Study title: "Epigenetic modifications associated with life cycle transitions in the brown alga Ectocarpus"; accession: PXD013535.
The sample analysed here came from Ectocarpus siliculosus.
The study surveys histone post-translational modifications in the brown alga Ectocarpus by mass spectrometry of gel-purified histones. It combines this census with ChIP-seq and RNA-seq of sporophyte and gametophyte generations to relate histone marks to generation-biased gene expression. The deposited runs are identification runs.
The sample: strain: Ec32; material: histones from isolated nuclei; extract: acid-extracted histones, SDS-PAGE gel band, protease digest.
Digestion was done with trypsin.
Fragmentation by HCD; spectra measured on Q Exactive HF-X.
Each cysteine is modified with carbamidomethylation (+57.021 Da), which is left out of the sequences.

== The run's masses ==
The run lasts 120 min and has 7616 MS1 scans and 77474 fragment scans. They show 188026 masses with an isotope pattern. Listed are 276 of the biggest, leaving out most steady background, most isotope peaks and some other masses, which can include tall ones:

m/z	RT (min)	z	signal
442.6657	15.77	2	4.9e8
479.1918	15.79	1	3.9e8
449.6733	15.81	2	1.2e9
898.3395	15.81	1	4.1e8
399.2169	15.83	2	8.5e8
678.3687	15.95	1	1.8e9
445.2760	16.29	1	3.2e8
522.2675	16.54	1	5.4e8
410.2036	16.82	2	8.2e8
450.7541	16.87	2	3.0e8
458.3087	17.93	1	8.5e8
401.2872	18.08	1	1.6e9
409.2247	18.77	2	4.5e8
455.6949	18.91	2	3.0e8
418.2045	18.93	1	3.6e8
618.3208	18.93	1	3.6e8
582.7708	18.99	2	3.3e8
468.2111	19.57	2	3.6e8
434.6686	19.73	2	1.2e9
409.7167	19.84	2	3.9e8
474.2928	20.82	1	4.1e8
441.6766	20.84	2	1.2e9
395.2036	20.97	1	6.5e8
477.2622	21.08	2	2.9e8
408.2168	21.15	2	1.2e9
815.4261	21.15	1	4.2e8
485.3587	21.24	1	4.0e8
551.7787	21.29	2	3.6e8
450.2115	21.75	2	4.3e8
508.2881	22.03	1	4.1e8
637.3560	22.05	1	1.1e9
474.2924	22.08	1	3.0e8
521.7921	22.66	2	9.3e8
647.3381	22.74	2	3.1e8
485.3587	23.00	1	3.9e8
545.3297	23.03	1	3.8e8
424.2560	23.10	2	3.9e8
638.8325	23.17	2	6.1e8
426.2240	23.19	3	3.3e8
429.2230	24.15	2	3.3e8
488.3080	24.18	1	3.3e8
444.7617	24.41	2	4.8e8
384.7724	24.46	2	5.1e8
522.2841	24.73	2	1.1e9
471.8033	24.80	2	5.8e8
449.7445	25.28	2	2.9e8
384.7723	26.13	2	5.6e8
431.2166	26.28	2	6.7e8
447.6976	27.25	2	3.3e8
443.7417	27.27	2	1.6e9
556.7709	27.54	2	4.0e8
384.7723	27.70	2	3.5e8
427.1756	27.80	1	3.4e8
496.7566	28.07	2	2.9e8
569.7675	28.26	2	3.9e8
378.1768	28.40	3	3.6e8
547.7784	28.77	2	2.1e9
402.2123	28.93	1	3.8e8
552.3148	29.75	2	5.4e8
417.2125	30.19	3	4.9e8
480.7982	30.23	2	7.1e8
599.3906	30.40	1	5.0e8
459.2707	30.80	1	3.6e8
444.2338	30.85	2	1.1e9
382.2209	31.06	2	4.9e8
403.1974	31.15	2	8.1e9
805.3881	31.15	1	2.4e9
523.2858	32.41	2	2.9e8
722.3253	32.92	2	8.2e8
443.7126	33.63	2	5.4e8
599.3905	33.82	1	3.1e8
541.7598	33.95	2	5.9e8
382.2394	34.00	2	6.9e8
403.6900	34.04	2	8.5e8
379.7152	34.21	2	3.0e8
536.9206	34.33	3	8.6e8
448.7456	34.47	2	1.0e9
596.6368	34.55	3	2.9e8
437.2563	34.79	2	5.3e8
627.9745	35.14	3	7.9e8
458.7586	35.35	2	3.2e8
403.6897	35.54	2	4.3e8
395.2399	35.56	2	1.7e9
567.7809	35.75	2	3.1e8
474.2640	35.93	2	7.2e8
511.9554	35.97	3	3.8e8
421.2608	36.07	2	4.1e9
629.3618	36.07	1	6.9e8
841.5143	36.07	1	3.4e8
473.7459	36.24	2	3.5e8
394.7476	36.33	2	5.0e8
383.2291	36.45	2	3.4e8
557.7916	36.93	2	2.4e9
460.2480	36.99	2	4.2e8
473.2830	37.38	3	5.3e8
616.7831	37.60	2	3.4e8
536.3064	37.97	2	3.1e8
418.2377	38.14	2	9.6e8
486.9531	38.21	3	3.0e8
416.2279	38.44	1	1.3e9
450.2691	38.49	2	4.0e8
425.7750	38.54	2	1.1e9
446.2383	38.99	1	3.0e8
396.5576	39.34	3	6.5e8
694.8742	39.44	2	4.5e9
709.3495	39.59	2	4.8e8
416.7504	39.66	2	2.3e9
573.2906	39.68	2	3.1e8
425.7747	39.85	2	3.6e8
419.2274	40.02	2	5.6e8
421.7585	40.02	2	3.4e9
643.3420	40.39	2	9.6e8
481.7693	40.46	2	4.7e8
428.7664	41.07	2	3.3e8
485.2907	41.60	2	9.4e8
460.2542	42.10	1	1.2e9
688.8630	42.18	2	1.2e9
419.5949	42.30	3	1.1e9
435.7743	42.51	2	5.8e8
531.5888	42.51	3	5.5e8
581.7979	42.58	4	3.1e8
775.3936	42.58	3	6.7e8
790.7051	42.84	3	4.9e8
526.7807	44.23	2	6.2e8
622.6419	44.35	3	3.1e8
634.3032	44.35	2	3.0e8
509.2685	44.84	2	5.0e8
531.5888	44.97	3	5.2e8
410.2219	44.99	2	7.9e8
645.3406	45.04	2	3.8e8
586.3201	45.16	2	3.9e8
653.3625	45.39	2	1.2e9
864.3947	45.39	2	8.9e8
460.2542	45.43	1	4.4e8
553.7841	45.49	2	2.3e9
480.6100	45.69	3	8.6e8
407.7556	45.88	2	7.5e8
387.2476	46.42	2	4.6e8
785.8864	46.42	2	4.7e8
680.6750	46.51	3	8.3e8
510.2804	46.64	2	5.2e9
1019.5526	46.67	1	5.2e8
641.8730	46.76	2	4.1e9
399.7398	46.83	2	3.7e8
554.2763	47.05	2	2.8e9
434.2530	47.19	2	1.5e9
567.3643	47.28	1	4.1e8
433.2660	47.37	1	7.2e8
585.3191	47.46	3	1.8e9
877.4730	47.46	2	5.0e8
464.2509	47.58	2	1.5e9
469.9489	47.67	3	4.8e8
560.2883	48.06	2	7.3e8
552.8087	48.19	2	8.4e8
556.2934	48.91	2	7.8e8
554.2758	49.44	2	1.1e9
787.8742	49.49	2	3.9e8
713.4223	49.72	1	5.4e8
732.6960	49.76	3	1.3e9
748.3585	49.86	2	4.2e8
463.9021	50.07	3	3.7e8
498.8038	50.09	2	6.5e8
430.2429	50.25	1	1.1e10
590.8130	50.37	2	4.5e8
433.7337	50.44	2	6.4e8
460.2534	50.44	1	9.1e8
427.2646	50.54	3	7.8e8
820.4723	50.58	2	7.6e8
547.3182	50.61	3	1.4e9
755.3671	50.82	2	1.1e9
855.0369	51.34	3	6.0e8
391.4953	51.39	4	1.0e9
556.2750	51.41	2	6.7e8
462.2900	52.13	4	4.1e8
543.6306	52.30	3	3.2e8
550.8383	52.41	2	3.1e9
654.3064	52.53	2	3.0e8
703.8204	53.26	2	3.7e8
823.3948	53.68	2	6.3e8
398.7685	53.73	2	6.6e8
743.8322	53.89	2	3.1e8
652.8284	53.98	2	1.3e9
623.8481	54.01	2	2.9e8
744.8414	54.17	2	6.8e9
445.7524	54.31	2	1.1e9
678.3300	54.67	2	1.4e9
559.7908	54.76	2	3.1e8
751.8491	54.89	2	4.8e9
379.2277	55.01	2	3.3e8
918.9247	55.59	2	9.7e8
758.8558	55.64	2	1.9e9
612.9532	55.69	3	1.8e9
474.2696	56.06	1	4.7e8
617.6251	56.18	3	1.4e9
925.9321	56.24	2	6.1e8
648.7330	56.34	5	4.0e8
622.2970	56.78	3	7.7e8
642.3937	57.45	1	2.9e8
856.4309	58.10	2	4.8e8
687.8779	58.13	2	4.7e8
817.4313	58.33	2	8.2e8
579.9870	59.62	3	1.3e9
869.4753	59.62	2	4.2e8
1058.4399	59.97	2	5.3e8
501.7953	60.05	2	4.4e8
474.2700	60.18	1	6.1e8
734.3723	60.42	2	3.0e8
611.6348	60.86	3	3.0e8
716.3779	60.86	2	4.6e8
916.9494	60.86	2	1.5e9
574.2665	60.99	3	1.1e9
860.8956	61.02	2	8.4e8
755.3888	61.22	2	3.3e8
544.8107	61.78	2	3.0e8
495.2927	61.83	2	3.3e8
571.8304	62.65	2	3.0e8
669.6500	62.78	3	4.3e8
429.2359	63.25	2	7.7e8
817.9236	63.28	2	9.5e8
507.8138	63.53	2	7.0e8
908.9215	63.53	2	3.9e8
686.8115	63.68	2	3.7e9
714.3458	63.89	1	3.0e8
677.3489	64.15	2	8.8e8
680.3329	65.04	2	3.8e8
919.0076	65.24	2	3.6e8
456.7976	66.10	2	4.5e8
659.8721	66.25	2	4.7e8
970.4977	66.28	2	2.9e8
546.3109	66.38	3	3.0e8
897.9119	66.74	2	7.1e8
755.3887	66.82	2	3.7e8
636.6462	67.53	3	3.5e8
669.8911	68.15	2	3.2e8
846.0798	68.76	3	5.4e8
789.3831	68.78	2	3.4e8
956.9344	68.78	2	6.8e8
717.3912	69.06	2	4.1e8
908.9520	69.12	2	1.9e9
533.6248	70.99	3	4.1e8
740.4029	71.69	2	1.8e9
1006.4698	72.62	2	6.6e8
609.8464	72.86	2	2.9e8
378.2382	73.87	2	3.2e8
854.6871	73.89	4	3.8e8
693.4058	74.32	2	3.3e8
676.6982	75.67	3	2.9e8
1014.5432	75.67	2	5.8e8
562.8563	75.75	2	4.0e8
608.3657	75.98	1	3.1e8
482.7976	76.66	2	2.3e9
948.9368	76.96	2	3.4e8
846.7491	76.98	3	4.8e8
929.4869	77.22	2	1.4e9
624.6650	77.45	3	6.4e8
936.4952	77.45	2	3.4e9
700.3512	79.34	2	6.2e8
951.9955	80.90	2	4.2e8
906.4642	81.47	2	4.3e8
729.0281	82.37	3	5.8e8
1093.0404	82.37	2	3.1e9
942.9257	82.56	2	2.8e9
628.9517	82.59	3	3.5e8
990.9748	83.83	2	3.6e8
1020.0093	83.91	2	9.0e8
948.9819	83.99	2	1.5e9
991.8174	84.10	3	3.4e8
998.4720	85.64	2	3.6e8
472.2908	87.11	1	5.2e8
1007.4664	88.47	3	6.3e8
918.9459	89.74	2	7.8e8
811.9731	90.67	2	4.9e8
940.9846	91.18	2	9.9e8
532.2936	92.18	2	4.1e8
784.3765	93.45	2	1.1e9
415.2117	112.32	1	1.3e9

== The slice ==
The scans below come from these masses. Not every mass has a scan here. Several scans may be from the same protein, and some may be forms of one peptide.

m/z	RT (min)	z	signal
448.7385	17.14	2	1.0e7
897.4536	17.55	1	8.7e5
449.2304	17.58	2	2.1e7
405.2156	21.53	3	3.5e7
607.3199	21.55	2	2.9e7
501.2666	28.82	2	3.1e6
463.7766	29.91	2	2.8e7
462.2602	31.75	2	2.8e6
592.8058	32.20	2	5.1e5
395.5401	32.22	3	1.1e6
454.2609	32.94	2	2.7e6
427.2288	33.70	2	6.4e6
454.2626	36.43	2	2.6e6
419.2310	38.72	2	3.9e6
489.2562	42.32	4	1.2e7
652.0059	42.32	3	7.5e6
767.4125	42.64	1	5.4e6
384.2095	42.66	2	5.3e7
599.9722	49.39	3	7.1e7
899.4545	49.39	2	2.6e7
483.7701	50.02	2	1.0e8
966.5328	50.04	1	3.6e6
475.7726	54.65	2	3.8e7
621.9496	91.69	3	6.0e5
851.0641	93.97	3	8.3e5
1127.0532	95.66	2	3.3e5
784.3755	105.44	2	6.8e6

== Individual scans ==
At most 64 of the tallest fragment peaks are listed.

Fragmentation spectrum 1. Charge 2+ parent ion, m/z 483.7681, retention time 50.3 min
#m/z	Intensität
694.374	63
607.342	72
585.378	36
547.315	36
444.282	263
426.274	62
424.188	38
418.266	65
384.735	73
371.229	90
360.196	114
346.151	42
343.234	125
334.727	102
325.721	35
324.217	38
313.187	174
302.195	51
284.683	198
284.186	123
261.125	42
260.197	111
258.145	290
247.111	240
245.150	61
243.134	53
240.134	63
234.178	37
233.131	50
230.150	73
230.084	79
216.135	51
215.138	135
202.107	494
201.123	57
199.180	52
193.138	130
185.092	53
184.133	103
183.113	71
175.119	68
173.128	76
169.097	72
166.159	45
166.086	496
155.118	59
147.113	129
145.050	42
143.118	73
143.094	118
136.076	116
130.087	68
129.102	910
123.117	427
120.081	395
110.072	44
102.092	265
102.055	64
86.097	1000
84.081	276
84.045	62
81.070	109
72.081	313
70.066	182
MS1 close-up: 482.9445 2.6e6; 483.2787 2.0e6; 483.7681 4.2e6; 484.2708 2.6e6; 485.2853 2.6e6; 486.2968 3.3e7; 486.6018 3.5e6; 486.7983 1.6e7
Fragment ions: 260.20 y2 | 444.28 y4 | 607.34 y5 | 247.11 b2 | 360.20 b3 | 426.27 y4-18 | 183.11 b2-64 | 313.19 PSK internal | 424.19 M[Oxidation]LY internal | 70.07 Imm-P | 72.08 Imm-V | 84.08 Imm-K-17 | 86.10 Imm-L/I | 136.08 Imm-Y
Candidate: VM[Oxidation]LYPSKI
Chance of being right: 0.95

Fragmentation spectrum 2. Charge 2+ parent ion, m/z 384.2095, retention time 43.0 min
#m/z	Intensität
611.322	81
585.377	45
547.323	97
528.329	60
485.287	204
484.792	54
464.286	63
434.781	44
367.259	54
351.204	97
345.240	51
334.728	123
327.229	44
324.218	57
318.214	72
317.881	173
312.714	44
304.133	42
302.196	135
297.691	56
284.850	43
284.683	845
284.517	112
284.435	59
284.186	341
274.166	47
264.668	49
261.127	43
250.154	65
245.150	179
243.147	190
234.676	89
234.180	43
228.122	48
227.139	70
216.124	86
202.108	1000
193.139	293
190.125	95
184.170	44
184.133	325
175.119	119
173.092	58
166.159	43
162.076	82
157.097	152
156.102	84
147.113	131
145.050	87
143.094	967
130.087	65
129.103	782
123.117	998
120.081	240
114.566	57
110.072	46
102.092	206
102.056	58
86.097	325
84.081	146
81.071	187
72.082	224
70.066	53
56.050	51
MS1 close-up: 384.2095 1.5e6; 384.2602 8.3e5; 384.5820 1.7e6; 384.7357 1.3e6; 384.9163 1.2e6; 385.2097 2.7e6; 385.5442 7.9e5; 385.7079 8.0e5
Fragment ions: 147.11 y1 | 351.20 y3 | 464.29 y4 | 611.32 y5 | 157.10 b2 | 304.13 b3 | 130.09 y1-17 | 547.32 y5-64 | 129.10 a2 | 72.08 Imm-V | 84.08 Imm-K-17 | 86.10 Imm-L/I | 120.08 Imm-F
Candidate: GVM[Oxidation]LGFK
Chance of being right: 0.99

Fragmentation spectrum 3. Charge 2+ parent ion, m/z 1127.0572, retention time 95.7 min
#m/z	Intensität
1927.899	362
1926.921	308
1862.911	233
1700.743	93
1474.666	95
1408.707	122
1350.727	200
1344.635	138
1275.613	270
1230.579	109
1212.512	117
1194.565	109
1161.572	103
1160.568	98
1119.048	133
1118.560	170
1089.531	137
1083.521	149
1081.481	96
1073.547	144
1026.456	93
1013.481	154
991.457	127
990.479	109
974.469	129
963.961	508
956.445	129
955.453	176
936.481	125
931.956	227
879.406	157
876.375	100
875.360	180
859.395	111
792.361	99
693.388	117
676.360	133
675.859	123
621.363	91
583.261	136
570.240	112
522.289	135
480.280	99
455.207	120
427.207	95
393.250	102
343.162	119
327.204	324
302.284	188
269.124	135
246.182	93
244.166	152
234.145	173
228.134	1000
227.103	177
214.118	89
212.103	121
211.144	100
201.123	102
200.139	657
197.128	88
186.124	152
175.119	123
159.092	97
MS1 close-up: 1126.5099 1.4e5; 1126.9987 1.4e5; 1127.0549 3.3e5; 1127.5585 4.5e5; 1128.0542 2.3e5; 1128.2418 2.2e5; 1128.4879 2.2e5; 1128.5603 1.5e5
Fragment ions: 246.18 y2 | 393.25 y3 | 522.29 y4 | 621.36 y5 | 1344.64 y11 | 1926.92 y16 | 963.96 y16^2+ | 1013.48 y17^2+ | 228.13 b2 | 327.20 b3 | 1408.71 y12-64 | 1862.91 y16-64 | 931.96 y16-64^2+ | 955.45 y16-17^2+ | 200.14 a2 | 1118.56 p-17^2+ | 269.12 PNG internal | 455.21 PNGW internal | 583.26 PNGWQ internal | 159.09 Imm-W
Candidate: NIVPNGWQNFM[Oxidation]ESVVEFVK
Chance of being right: 0.90

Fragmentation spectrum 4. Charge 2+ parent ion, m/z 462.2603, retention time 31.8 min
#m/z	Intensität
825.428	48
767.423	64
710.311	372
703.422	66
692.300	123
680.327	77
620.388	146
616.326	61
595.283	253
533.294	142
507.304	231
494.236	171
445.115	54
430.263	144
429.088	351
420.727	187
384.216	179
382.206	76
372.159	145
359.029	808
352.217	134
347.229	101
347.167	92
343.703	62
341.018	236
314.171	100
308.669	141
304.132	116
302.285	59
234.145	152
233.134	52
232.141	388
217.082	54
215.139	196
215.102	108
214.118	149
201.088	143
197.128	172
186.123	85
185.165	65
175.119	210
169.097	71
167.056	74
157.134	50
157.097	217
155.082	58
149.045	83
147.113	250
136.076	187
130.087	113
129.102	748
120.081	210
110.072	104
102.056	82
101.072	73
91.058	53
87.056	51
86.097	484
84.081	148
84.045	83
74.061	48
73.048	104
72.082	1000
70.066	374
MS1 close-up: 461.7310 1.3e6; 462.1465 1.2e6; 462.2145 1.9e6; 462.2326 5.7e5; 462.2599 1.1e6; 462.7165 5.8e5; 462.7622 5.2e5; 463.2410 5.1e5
Relative to scan 2, this peptide measures about 156.10 Da heavier. Shared peaks include scan 2's b2 and b3. Shifted by that mass: scan 2's y3 to 507.30 (y4 here), y4 to 620.39 (y5 here), y5 to 767.42 (y6 here).
Fragment ions: 175.12 y1 | 507.30 y4 | 620.39 y5 | 767.42 y6 | 384.22 y6^2+ | 157.10 b2 | 304.13 b3 | 703.42 y6-64 | 352.22 y6-64^2+ | 129.10 a2 | 430.26 p-64^2+ | 72.08 Imm-V | 84.08 Imm-K-17 | 86.10 Imm-L/I | 120.08 Imm-F
Candidate: GVM[Oxidation]LGFKR
Chance of being right: 0.98

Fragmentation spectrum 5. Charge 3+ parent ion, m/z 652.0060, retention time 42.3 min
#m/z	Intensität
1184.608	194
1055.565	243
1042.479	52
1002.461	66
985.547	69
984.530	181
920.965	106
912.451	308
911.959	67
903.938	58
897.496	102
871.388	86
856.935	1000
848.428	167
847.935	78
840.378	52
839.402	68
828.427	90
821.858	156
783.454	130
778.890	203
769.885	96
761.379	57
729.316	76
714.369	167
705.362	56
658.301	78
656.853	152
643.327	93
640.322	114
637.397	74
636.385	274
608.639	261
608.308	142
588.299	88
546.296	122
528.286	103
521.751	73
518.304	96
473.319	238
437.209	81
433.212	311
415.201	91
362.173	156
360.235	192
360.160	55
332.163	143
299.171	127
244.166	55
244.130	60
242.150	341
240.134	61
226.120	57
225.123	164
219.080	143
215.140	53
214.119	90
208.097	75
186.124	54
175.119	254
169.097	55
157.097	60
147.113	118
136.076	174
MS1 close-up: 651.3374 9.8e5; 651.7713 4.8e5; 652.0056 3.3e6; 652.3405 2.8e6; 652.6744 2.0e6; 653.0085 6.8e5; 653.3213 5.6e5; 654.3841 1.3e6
Fragment ions: 175.12 y1 | 360.24 y3 | 473.32 y4 | 636.39 y5 | 783.45 y6 | 897.50 y7 | 984.53 y8 | 1055.57 y9 | 528.29 y9^2+ | 1184.61 y10 | 656.85 y11^2+ | 714.37 y12^2+ | 778.89 y13^2+ | 828.43 y14^2+ | 856.94 y15^2+ | 920.97 y16^2+ | 242.15 b2 | 299.17 b3 | 705.36 y12-18^2+ | 769.89 y13-18^2+ | 847.94 y15-18^2+ | 848.43 y15-17^2+ | 911.96 y16-18^2+ | 912.45 y16-17^2+ | 225.12 b2-17 | 157.10 GV internal | 186.12 GK internal | 244.13 DK internal | 136.08 Imm-Y
Candidate: IQGVEDKEASNFYLGKR
Chance of being right: 0.99

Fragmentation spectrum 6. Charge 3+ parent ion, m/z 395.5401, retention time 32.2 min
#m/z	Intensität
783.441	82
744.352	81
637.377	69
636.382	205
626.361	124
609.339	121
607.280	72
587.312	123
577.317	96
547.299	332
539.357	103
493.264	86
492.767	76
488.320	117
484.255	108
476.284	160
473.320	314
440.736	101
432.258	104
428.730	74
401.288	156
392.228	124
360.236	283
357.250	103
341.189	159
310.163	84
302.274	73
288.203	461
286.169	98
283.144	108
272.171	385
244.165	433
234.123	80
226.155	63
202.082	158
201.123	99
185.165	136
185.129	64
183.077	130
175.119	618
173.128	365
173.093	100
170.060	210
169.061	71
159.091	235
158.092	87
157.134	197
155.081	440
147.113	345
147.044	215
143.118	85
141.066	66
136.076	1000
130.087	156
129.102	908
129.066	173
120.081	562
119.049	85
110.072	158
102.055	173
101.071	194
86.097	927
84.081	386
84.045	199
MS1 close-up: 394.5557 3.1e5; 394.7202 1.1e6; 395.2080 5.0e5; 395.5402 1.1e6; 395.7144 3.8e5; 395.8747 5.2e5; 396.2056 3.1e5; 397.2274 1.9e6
Compared with scan 5, the neutral mass is about 769.40 Da lighter. Recurring here: that scan's y1, y3, y4 and y5.
Fragment ions: 175.12 y1 | 360.24 y3 | 473.32 y4 | 636.38 y5 | 392.23 y6^2+ | 492.77 y8^2+ | 158.09 y1-17 | 440.74 y7-17^2+ | 484.26 y8-17^2+ | 183.08 b2-18 | 102.06 a1 | 173.09 a2 | 84.05 Imm-E-18 | 84.08 Imm-K-17 | 86.10 Imm-L/I | 120.08 Imm-F | 136.08 Imm-Y
Candidate: EASNFYLGKR
Chance of being right: 0.99

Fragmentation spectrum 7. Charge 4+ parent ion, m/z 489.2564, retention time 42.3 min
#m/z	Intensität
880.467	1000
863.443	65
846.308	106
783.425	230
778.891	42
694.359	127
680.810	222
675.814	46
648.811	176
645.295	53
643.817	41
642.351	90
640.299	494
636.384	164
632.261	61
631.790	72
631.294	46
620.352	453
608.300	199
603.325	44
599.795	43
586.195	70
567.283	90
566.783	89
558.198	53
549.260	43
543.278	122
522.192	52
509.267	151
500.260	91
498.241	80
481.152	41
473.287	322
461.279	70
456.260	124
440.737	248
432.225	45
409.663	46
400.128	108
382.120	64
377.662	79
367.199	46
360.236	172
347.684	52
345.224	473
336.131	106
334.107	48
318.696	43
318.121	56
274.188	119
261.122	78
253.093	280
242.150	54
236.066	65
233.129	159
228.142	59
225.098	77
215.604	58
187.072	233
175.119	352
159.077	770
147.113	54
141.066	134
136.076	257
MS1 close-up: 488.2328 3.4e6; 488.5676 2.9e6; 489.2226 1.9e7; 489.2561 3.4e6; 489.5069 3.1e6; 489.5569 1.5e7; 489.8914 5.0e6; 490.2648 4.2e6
The same neutral mass as scan 5, in a different charge state and at about the same time. Shared peaks include that scan's b2, y1, y3, y5 and y13^2+.
Fragment ions: 175.12 y1 | 360.24 y3 | 636.38 y5 | 318.70 y5^2+ | 778.89 y13^2+ | 242.15 b2 | 880.47 y7-17 | 440.74 y7-17^2+ | 509.27 b5-18 | 136.08 Imm-Y
Candidate: IQGVEDKEASNFYLGKR
Chance of being right: 0.90
Probable co-eluting peptide: DAM[Oxidation]DHPYFQAVR/3 at m/z 489.22, with 187.07 b2 | 274.19 y2 | 334.11 b3 | 345.22 y3 | 473.29 y4 | 586.20 b5 | 620.35 y5 | 846.31 b7

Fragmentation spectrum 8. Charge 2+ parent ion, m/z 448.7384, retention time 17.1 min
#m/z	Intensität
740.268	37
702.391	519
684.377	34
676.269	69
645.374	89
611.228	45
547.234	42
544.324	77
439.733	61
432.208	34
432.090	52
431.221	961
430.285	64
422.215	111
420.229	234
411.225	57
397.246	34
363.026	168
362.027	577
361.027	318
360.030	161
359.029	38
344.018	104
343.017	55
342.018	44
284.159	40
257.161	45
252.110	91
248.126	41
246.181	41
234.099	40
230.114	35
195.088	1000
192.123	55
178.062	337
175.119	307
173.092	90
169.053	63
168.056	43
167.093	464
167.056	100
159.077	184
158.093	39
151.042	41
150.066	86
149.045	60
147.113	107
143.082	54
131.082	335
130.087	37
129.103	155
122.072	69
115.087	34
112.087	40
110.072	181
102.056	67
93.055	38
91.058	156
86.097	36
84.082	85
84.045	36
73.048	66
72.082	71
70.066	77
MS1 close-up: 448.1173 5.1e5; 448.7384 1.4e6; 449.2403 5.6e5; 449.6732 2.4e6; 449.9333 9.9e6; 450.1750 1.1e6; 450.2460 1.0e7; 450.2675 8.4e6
Fragment ions: 175.12 y1 | 430.29 y4 | 544.32 y5 | 645.37 y6 | 702.39 y7 | 420.23 y8^2+ | 195.09 b2 | 252.11 b3 | 158.09 y1-17 | 257.16 y2-17 | 684.38 y7-18 | 411.23 y8-18^2+ | 167.09 a2 | 439.73 p-18^2+ | 72.08 Imm-V | 110.07 Imm-H | 112.09 Imm-R-17
Candidate: GHGTNGVVR
Chance of being right: 0.99

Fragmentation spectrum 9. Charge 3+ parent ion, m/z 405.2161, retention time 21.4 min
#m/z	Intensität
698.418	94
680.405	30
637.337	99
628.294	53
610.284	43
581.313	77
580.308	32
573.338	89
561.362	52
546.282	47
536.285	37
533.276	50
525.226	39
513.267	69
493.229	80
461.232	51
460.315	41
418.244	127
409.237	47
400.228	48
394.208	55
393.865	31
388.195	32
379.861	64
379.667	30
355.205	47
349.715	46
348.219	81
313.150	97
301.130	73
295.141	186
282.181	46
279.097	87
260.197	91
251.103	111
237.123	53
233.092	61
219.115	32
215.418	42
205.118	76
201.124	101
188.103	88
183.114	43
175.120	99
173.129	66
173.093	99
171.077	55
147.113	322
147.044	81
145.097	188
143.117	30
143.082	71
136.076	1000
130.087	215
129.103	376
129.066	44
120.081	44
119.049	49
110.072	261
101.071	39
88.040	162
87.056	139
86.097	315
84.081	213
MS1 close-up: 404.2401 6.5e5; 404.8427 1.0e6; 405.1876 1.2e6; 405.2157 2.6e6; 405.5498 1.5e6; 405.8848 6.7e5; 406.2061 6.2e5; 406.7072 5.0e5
Fragment ions: 147.11 y1 | 260.20 y2 | 460.32 y4 | 561.36 y5 | 698.42 y6 | 349.72 y6^2+ | 418.24 y7^2+ | 129.10 y1-18 | 130.09 y1-17 | 680.41 y6-18 | 409.24 y7-18^2+ | 87.06 a1 | 188.10 a2 | 173.13 SL-28 internal | 183.11 SL-18 internal | 201.12 SL internal | 301.13 YH internal | 84.08 Imm-K-17 | 86.10 Imm-L/I | 110.07 Imm-H | 136.08 Imm-Y
Candidate: NTYHHTSLIK
Chance of being right: 0.99

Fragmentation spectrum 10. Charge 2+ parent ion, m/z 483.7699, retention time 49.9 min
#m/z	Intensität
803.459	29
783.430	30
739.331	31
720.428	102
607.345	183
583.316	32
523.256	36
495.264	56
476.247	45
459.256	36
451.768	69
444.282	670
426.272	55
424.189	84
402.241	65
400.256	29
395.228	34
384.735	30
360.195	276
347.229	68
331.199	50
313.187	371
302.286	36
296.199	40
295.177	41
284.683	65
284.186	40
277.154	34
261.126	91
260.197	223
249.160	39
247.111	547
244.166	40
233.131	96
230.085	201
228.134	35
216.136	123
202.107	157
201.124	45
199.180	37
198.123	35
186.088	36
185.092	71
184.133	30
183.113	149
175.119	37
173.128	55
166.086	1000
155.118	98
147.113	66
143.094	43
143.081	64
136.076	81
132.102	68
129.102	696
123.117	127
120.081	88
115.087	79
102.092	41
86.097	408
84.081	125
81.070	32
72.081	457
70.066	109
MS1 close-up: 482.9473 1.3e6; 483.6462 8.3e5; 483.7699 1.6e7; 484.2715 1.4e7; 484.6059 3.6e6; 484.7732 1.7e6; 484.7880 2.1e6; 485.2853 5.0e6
Same precursor as scan 1 and at about the same time. Shared peaks include that scan's b2, b3, y2, y4 and y5.
Fragment ions: 132.10 y1 | 260.20 y2 | 347.23 y3 | 444.28 y4 | 607.35 y5 | 720.43 y6 | 247.11 b2 | 360.20 b3 | 523.26 b4 | 426.27 y4-18 | 183.11 b2-64 | 296.20 b3-64 | 495.26 a4 | 451.77 p-64^2+ | 295.18 PSK-18 internal | 313.19 PSK internal | 424.19 M[Oxidation]LY internal | 476.25 YPSK internal | 70.07 Imm-P | 72.08 Imm-V | 84.08 Imm-K-17 | 86.10 Imm-L/I | 136.08 Imm-Y
Candidate: VM[Oxidation]LYPSKI
Chance of being right: 0.99

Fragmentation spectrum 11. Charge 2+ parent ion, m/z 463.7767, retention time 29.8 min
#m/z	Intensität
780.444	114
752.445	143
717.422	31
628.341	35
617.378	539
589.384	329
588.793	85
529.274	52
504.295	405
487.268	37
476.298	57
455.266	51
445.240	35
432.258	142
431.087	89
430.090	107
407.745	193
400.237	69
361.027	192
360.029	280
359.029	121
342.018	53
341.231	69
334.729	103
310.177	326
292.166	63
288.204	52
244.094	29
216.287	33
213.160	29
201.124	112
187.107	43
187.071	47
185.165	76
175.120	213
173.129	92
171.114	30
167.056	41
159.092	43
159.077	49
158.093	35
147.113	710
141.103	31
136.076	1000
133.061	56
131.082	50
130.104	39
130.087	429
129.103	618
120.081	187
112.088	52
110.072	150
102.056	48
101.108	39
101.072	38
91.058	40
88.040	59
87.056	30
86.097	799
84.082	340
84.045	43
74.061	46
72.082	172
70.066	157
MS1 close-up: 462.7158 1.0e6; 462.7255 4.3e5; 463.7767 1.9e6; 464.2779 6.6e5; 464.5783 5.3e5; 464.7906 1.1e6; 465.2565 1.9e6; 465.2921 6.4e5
Fragment ions: 147.11 y1 | 310.18 y2 | 341.23 b3 | 504.30 b4 | 617.38 b5 | 780.44 b6 | 129.10 y1-18 | 130.09 y1-17 | 292.17 y2-18 | 487.27 b4-17 | 476.30 a4 | 589.38 a5 | 752.45 a6 | 455.27 p-17^2+ | 84.08 Imm-K-17 | 86.10 Imm-L/I | 101.11 Imm-K | 112.09 Imm-R-17 | 136.08 Imm-Y
Candidate: RIAYIYK
Chance of being right: 0.90

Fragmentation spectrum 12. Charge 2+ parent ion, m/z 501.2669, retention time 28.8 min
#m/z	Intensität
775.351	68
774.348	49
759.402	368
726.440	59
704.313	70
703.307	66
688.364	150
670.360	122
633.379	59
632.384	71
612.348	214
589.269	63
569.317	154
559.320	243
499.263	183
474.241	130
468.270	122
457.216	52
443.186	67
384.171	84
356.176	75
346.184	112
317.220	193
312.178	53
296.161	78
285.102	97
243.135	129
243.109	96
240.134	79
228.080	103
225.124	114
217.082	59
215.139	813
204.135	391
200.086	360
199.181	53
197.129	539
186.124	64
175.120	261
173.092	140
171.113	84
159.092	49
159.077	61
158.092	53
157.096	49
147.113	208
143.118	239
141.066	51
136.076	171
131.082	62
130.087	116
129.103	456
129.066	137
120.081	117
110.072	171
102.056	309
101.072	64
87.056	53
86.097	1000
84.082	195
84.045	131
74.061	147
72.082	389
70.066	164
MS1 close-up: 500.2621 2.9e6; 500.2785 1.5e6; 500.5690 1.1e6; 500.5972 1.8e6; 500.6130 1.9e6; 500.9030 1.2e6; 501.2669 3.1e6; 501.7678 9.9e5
Fragment ions: 147.11 y1 | 204.14 y2 | 317.22 y3 | 559.32 y5 | 688.36 y6 | 759.40 y7 | 243.14 b2 | 129.10 y1-18 | 130.09 y1-17 | 186.12 y2-18 | 670.36 y6-18 | 225.12 b2-18 | 296.16 b3-18 | 102.06 a1 | 215.14 a2 | 443.19 AENQ internal | 84.05 Imm-E-18 | 84.08 Imm-K-17 | 86.10 Imm-L/I | 87.06 Imm-N | 101.07 Imm-Q
Candidate: EIAENQLGK
Chance of being right: 0.99
Probable co-eluting peptide: GGRVEIIANDQGNR/3 at m/z 500.26, with 175.12 y1 | 346.18 y3 | 474.24 y4 | 499.26 b5 | 589.27 y5 | 612.35 b6 | 774.35 y7

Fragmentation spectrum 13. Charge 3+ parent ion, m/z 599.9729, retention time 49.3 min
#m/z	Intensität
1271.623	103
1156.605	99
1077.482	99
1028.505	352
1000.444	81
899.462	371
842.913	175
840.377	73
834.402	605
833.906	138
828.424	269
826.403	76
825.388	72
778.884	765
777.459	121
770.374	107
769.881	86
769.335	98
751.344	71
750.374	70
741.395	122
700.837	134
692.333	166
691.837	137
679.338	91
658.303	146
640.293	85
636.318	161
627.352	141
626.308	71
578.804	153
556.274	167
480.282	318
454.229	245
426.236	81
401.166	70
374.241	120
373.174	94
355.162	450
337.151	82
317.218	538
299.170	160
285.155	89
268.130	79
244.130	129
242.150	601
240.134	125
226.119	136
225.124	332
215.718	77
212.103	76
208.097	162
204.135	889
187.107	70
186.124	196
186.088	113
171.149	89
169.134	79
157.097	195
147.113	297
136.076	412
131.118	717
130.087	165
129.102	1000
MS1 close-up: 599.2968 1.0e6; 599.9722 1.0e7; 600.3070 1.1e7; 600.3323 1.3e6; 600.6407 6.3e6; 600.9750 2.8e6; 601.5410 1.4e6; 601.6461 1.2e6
Against scan 5, this peptide measures about 156.10 Da lighter. Recurring here: that scan's b2 and b3. Shifted by that mass: scan 5's y3 to 204.14 (y2 here), y4 to 317.22 (y3 here), y5 to 480.28 (y4 here), y6 to 627.35 (y5 here), y7 to 741.40 (y6 here).
Fragment ions: 147.11 y1 | 204.14 y2 | 317.22 y3 | 480.28 y4 | 627.35 y5 | 741.40 y6 | 828.42 y7 | 1028.51 y9 | 1156.61 y10 | 578.80 y10^2+ | 1271.62 y11 | 636.32 y11^2+ | 700.84 y12^2+ | 750.37 y13^2+ | 778.88 y14^2+ | 842.91 y15^2+ | 242.15 b2 | 299.17 b3 | 826.40 b15^2+ | 129.10 y1-18 | 130.09 y1-17 | 186.12 y2-18 | 187.11 y2-17 | 691.84 y12-18^2+ | 692.33 y12-17^2+ | 769.88 y14-18^2+ | 770.37 y14-17^2+ | 833.91 y15-18^2+ | 834.40 y15-17^2+ | 225.12 b2-17 | 157.10 GV internal | 186.09 QG internal | 244.13 DK internal | 285.16 QGV internal | 355.16 EDK-18 internal | 373.17 EDK internal | 401.17 GVED internal | 136.08 Imm-Y
Candidate: IQGVEDKEASNFYLGK
Chance of being right: 0.99

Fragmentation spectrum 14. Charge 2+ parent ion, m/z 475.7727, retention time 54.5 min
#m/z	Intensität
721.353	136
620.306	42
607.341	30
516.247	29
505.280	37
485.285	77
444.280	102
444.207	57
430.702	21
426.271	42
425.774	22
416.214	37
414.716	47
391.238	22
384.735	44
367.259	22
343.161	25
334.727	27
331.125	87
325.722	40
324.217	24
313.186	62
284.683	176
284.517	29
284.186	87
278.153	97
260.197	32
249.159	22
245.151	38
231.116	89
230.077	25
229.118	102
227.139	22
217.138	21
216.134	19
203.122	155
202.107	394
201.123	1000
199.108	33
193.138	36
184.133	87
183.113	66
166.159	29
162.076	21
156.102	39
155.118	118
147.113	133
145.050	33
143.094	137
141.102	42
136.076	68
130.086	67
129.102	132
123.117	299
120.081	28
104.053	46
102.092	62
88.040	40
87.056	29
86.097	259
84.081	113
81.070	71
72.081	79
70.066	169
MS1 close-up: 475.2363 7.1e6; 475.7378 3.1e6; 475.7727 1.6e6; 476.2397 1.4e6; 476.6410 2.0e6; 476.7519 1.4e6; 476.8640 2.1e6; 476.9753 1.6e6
Relative to scan 1, this peptide measures about 15.99 Da lighter. Shared peaks include that scan's y2, y4 and y5. Shifted by that mass: that scan's b2 to 231.12.
Fragment ions: 260.20 y2 | 444.28 y4 | 607.34 y5 | 231.12 b2 | 426.27 y4-18 | 203.12 a2 | 70.07 Imm-P | 72.08 Imm-V | 84.08 Imm-K-17 | 86.10 Imm-L/I | 104.05 Imm-M | 136.08 Imm-Y
Candidate: VMLYPSKI
Chance of being right: 0.95

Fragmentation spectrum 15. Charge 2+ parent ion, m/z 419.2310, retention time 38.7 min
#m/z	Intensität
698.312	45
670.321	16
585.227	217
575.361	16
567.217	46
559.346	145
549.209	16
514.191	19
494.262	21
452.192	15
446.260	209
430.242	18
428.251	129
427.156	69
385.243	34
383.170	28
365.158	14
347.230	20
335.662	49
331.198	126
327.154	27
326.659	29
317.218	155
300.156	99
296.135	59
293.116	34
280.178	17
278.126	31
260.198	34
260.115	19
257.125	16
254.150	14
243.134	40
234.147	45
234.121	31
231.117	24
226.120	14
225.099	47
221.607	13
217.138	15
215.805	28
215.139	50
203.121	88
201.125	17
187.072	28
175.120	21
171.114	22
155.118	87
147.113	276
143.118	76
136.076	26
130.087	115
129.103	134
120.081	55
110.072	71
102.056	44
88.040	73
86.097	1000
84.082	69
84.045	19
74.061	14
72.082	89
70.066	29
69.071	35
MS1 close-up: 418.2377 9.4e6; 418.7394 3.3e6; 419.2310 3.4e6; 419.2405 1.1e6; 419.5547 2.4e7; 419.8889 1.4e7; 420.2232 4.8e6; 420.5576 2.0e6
Compared with scan 14, this peptide measures about 113.08 Da lighter. The peaks in common include that scan's b2. Moved by the same mass: that scan's y2 to 147.11 (y1 here), y4 to 331.20 (y3 here), y5 to 494.26 (y4 here).
Fragment ions: 147.11 y1 | 234.15 y2 | 331.20 y3 | 494.26 y4 | 231.12 b2 | 129.10 y1-18 | 130.09 y1-17 | 203.12 a2 | 70.07 Imm-P | 72.08 Imm-V | 84.08 Imm-K-17 | 86.10 Imm-L/I | 136.08 Imm-Y
Candidate: VMLYPSK
Chance of being right: 0.95
Probable co-eluting peptide: ASHSSDILEGIK/3 at m/z 419.55, with 260.20 y2 | 296.14 b3 | 317.22 y3 | 383.17 b4 | 446.26 y4 | 559.35 y5 | 585.23 b6 | 698.31 b7

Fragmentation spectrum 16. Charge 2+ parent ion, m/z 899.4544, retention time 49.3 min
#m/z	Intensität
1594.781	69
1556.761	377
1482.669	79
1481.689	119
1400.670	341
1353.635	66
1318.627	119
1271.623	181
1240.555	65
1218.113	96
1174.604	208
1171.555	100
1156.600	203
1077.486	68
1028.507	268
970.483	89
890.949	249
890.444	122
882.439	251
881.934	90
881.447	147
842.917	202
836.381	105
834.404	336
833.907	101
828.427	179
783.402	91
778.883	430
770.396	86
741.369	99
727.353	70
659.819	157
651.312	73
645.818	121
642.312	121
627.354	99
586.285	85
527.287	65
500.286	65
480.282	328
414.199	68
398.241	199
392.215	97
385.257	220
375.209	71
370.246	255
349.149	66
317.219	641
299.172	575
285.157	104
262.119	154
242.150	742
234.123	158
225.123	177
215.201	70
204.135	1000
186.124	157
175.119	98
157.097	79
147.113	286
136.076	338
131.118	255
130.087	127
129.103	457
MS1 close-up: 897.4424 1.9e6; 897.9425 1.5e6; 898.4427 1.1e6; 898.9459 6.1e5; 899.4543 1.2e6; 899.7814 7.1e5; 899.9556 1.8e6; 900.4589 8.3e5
Same neutral mass as scan 13, at another charge and at about the same time. Recurring here: scan 13's y4, y5, y7, y9, y10, y11, y14^2+ and y15^2+.
Fragment ions: 147.11 y1 | 204.14 y2 | 317.22 y3 | 480.28 y4 | 627.35 y5 | 828.43 y7 | 1028.51 y9 | 1156.60 y10 | 1271.62 y11 | 1400.67 y12 | 1556.76 y14 | 778.88 y14^2+ | 842.92 y15^2+ | 242.15 b2 | 299.17 b3 | 398.24 b4 | 527.29 b5 | 642.31 b6 | 970.48 b9 | 1171.56 b11 | 586.29 b11^2+ | 1318.63 b12 | 659.82 b12^2+ | 1481.69 b13 | 1594.78 b14 | 129.10 y1-18 | 130.09 y1-17 | 186.12 y2-18 | 882.44 y8-17 | 741.37 y13-18^2+ | 833.91 y15-18^2+ | 834.40 y15-17^2+ | 225.12 b2-17 | 651.31 b12-17^2+ | 370.25 a4 | 890.44 p-18^2+ | 890.95 p-17^2+ | 157.10 GV internal | 234.12 NF-28 internal | 262.12 NF internal | 285.16 QGV internal | 349.15 SNF internal | 414.20 QGVE internal | 136.08 Imm-Y
Candidate: IQGVEDKEASNFYLGK
Chance of being right: 0.99

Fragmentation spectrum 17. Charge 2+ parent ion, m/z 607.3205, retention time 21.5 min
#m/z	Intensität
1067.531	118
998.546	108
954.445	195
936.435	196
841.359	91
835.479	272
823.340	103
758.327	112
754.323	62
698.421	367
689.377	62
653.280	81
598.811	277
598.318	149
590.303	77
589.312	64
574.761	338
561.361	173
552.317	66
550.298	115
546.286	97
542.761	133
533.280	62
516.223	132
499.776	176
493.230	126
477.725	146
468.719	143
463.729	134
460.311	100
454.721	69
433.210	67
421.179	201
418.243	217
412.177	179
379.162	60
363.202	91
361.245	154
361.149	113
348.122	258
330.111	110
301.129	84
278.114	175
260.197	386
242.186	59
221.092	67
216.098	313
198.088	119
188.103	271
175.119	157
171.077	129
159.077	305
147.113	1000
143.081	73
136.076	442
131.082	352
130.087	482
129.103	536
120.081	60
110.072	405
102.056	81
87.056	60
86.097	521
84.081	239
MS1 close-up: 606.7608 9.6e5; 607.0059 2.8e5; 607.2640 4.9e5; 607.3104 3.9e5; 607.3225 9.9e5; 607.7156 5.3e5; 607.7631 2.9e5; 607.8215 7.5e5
The same neutral mass as scan 9, in a different charge state and at about the same time. The peaks in common include scan 9's y1, y2, y4, y5, y6 and y7^2+.
Fragment ions: 147.11 y1 | 260.20 y2 | 460.31 y4 | 561.36 y5 | 698.42 y6 | 835.48 y7 | 418.24 y7^2+ | 998.55 y8 | 499.78 y8^2+ | 550.30 y9^2+ | 216.10 b2 | 379.16 b3 | 516.22 b4 | 653.28 b5 | 754.32 b6 | 841.36 b7 | 421.18 b7^2+ | 954.45 b8 | 477.73 b8^2+ | 1067.53 b9 | 129.10 y1-18 | 130.09 y1-17 | 242.19 y2-18 | 198.09 b2-18 | 361.15 b3-18 | 412.18 b7-18^2+ | 936.44 b8-18 | 468.72 b8-18^2+ | 87.06 a1 | 188.10 a2 | 598.32 p-18^2+ | 598.81 p-17^2+ | 301.13 YH internal | 84.08 Imm-K-17 | 86.10 Imm-L/I | 110.07 Imm-H | 136.08 Imm-Y
Candidate: NTYHHTSLIK
Chance of being right: 0.99

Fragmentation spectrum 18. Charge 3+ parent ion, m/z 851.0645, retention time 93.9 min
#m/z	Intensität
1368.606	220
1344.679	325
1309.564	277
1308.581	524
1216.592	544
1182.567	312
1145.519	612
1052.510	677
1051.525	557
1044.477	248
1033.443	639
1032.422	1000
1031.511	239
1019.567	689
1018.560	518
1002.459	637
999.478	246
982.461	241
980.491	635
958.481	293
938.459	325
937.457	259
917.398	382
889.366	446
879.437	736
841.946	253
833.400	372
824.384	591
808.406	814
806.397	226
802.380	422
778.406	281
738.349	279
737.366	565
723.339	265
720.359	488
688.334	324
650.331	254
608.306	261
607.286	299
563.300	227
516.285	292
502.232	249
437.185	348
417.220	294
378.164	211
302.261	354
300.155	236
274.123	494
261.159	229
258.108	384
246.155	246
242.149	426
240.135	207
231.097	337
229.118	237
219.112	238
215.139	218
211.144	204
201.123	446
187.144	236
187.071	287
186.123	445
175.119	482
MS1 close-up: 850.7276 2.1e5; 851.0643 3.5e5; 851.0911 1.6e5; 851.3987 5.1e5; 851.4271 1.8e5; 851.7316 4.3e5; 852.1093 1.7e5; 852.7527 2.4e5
Fragment ions: 175.12 y1 | 417.22 y3 | 516.29 y4 | 688.33 y6 | 802.38 y7 | 917.40 y8 | 1032.42 y9 | 1145.52 y10 | 1308.58 y11 | 889.37 b9 | 1002.46 b10 | 938.46 b10-64 | 300.16 LDA internal
Candidate: AAM[Oxidation]QGDLDALLQYIDDNGDVNQR
Chance of being right: 0.99

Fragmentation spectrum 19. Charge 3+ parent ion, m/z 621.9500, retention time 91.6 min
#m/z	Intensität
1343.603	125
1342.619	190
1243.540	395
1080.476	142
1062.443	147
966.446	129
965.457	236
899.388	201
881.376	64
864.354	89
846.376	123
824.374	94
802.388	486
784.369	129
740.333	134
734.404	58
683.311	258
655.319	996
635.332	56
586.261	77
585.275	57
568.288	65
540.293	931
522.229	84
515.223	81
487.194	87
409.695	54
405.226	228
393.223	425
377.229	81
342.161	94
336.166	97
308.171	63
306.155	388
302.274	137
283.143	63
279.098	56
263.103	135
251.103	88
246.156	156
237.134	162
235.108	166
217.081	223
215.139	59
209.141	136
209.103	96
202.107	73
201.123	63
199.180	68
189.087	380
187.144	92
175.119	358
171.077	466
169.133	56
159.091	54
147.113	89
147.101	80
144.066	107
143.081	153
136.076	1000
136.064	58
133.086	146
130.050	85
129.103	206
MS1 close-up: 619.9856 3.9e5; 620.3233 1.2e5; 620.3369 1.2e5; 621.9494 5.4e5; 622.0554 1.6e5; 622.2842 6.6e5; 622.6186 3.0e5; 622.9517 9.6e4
Fragment ions: -
Candidate: not identified

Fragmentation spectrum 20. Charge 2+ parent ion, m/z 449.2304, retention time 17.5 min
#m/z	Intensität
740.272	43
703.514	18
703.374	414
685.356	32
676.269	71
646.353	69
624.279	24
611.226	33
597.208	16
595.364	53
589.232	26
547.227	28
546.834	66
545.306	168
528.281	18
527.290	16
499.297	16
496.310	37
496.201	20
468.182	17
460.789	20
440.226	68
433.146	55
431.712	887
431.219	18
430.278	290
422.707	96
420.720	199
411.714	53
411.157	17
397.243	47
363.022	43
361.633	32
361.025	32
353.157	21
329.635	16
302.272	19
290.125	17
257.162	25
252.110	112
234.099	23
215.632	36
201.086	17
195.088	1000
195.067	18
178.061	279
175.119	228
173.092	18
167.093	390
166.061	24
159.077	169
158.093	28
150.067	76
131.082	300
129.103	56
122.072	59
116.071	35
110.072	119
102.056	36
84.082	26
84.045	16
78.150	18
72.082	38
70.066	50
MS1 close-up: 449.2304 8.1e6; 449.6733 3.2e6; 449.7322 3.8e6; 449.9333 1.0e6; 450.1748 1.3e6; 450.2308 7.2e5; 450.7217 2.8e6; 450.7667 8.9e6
Relative to scan 8, this peptide measures about 0.98 Da heavier. Recurring here: that scan's b2, b3, y1 and y4. Shifted by that mass, divided by the ion's charge: scan 8's y5 to 545.31, y6 to 646.35, y7 to 703.37, y8^2+ to 420.72.
Fragment ions: 175.12 y1 | 430.28 y4 | 545.31 y5 | 646.35 y6 | 703.37 y7 | 420.72 y8^2+ | 195.09 b2 | 252.11 b3 | 353.16 b4 | 468.18 b5 | 624.28 b7 | 158.09 y1-17 | 257.16 y2-17 | 528.28 y5-17 | 411.71 y8-18^2+ | 234.10 b3-18 | 167.09 a2 | 440.23 p-18^2+ | 131.08 GT-28 internal | 159.08 GT internal | 72.08 Imm-V | 110.07 Imm-H
Candidate: GHGTN[Deamidated]GVVR
Chance of being right: 0.99

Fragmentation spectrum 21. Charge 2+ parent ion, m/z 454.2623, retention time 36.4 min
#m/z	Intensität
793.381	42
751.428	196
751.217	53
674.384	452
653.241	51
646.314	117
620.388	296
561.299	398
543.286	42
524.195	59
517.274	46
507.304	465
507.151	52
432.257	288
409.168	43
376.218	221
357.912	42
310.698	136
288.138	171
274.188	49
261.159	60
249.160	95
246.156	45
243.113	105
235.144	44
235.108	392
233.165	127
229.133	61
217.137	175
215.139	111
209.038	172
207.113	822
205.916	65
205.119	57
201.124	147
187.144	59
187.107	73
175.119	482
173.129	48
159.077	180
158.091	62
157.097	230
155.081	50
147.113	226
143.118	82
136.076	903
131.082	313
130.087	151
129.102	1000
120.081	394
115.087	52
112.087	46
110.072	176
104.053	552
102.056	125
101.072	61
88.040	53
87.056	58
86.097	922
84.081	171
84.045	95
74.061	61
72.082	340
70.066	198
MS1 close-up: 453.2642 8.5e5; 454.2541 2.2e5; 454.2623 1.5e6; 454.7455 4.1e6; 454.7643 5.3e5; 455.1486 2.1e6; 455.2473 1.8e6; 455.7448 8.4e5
Against scan 4, this peptide measures about 16.00 Da lighter. The peaks in common include scan 4's b2, y1, y4 and y5. Moved by the same mass, divided by the ion's charge: that scan's b3 to 288.14, y6 to 751.43, y6^2+ to 376.22.
Fragment ions: 175.12 y1 | 507.30 y4 | 620.39 y5 | 310.70 y5^2+ | 751.43 y6 | 376.22 y6^2+ | 157.10 b2 | 288.14 b3 | 158.09 y1-17 | 129.10 a2 | 72.08 Imm-V | 84.08 Imm-K-17 | 86.10 Imm-L/I | 104.05 Imm-M | 112.09 Imm-R-17 | 120.08 Imm-F
Candidate: GVMLGFKR
Chance of being right: 0.90

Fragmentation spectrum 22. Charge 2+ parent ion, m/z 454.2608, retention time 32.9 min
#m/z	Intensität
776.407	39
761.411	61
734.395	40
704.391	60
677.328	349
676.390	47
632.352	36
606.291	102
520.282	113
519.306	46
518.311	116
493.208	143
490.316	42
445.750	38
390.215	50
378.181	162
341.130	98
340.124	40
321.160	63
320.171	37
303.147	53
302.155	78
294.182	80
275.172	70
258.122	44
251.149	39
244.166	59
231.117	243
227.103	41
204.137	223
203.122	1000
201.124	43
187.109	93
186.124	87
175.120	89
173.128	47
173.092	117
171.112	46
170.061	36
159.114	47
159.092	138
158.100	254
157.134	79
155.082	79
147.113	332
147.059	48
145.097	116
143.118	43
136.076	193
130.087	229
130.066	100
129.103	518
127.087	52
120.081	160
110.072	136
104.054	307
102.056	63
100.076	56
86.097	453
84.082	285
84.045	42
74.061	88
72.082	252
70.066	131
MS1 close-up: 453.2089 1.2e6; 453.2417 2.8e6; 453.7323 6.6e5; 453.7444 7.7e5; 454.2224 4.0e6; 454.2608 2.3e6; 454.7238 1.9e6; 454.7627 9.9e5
Fragment ions: 147.11 y1 | 204.14 y2 | 390.22 y3 | 320.17 b2 | 518.31 b4 | 704.39 b5 | 761.41 b6 | 129.10 y1-18 | 130.09 y1-17 | 186.12 y2-18 | 187.11 y2-17 | 303.15 b2-17 | 251.15 b4-17^2+ | 490.32 a4 | 676.39 a5 | 445.75 p-17^2+ | 72.08 Imm-V | 84.08 Imm-K-17 | 136.08 Imm-Y | 159.09 Imm-W
Candidate: YRVVWGK
Chance of being right: 0.90

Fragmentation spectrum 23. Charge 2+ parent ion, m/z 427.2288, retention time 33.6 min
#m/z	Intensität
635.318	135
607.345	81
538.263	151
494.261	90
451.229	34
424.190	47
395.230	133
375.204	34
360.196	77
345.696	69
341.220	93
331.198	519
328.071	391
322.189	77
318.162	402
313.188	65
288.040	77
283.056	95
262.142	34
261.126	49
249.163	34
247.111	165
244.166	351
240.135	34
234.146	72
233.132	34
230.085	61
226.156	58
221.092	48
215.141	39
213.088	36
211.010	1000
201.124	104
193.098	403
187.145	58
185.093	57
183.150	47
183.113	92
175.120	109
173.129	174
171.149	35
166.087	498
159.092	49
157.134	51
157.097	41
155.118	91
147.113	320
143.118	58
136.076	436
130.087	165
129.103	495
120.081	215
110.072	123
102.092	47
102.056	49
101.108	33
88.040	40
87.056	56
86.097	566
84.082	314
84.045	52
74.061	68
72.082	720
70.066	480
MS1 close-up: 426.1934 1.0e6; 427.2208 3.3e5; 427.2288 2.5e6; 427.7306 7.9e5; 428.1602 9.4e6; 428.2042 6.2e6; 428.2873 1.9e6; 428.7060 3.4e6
Compared with scan 15, the neutral mass is about 16.00 Da heavier. Shared peaks include that scan's y1, y2, y3 and y4. Moved by the same mass: scan 15's b2 to 247.11.
Fragment ions: 147.11 y1 | 234.15 y2 | 331.20 y3 | 494.26 y4 | 607.35 y5 | 247.11 b2 | 360.20 b3 | 129.10 y1-18 | 130.09 y1-17 | 313.19 y3-18 | 183.11 b2-64 | 395.23 p-64^2+ | 424.19 M[Oxidation]LY internal | 70.07 Imm-P | 72.08 Imm-V | 84.08 Imm-K-17 | 86.10 Imm-L/I | 101.11 Imm-K | 136.08 Imm-Y
Candidate: VM[Oxidation]LYPSK
Chance of being right: 0.99

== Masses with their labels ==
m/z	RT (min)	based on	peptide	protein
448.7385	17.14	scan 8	GHGTNGVVR	Ribosomal protein L35 (D7G033)
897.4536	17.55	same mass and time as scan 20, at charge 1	GHGTN[Deamidated]GVVR	Ribosomal protein L35 (D7G033)
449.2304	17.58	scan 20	GHGTN[Deamidated]GVVR	Ribosomal protein L35 (D7G033)
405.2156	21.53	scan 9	NTYHHTSLIK	Ribosomal protein L35 (D7G033)
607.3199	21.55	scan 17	NTYHHTSLIK	Ribosomal protein L35 (D7G033)
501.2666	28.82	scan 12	EIAENQLGK	atpI
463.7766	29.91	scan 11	RIAYIYK	Ribosomal protein L35 (D7G033)
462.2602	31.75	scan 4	GVM[Oxidation]LGFKR	Ribosomal protein L35 (D7G033)
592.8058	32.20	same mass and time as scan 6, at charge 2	EASNFYLGKR	Ribosomal protein L35 (D7G033)
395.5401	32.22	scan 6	EASNFYLGKR	Ribosomal protein L35 (D7G033)
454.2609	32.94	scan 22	YRVVWGK	Ribosomal protein L35 (D7G033)
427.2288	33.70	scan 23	VM[Oxidation]LYPSK	Ribosomal protein L35 (D7G033)
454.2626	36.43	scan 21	GVMLGFKR	Ribosomal protein L35 (D7G033)
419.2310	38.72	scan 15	VMLYPSK	Ribosomal protein L35 (D7G033)
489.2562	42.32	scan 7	IQGVEDKEASNFYLGKR	Ribosomal protein L35 (D7G033)
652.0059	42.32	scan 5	IQGVEDKEASNFYLGKR	Ribosomal protein L35 (D7G033)
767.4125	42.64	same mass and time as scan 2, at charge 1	GVM[Oxidation]LGFK	Ribosomal protein L35 (D7G033)
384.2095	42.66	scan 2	GVM[Oxidation]LGFK	Ribosomal protein L35 (D7G033)
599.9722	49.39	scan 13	IQGVEDKEASNFYLGK	Ribosomal protein L35 (D7G033)
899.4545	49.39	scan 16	IQGVEDKEASNFYLGK	Ribosomal protein L35 (D7G033)
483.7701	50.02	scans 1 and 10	VM[Oxidation]LYPSKI	Ribosomal protein L35 (D7G033)
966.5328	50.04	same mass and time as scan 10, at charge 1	VM[Oxidation]LYPSKI	Ribosomal protein L35 (D7G033)
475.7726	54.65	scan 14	VMLYPSKI	Ribosomal protein L35 (D7G033)
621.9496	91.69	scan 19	unknown	-
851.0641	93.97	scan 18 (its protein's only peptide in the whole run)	AAM[Oxidation]QGDLDALLQYIDDNGDVNQR	Uncharacterized protein (D7FWJ1) (rests on one peptide)
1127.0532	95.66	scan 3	NIVPNGWQNFM[Oxidation]ESVVEFVK	atpI
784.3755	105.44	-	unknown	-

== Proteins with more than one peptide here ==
- Scans 1, 2, 4, 5, 6, 7, 8, 9, 10, 11, 13, 14, 15, 16, 17, 20, 21, 22 and 23: 11 peptides of Ribosomal protein L35 (Esi_0391_0021, D7G033). These scans cover residues 60-67, 71-103, 113-119, 123-131 and 149-156 of its 156 residues.
- Scans 3 and 12: 2 peptides of ATP synthase subunit a, chloroplastic (atpI, D1J792). These scans cover residues 63-90 of its 247 residues.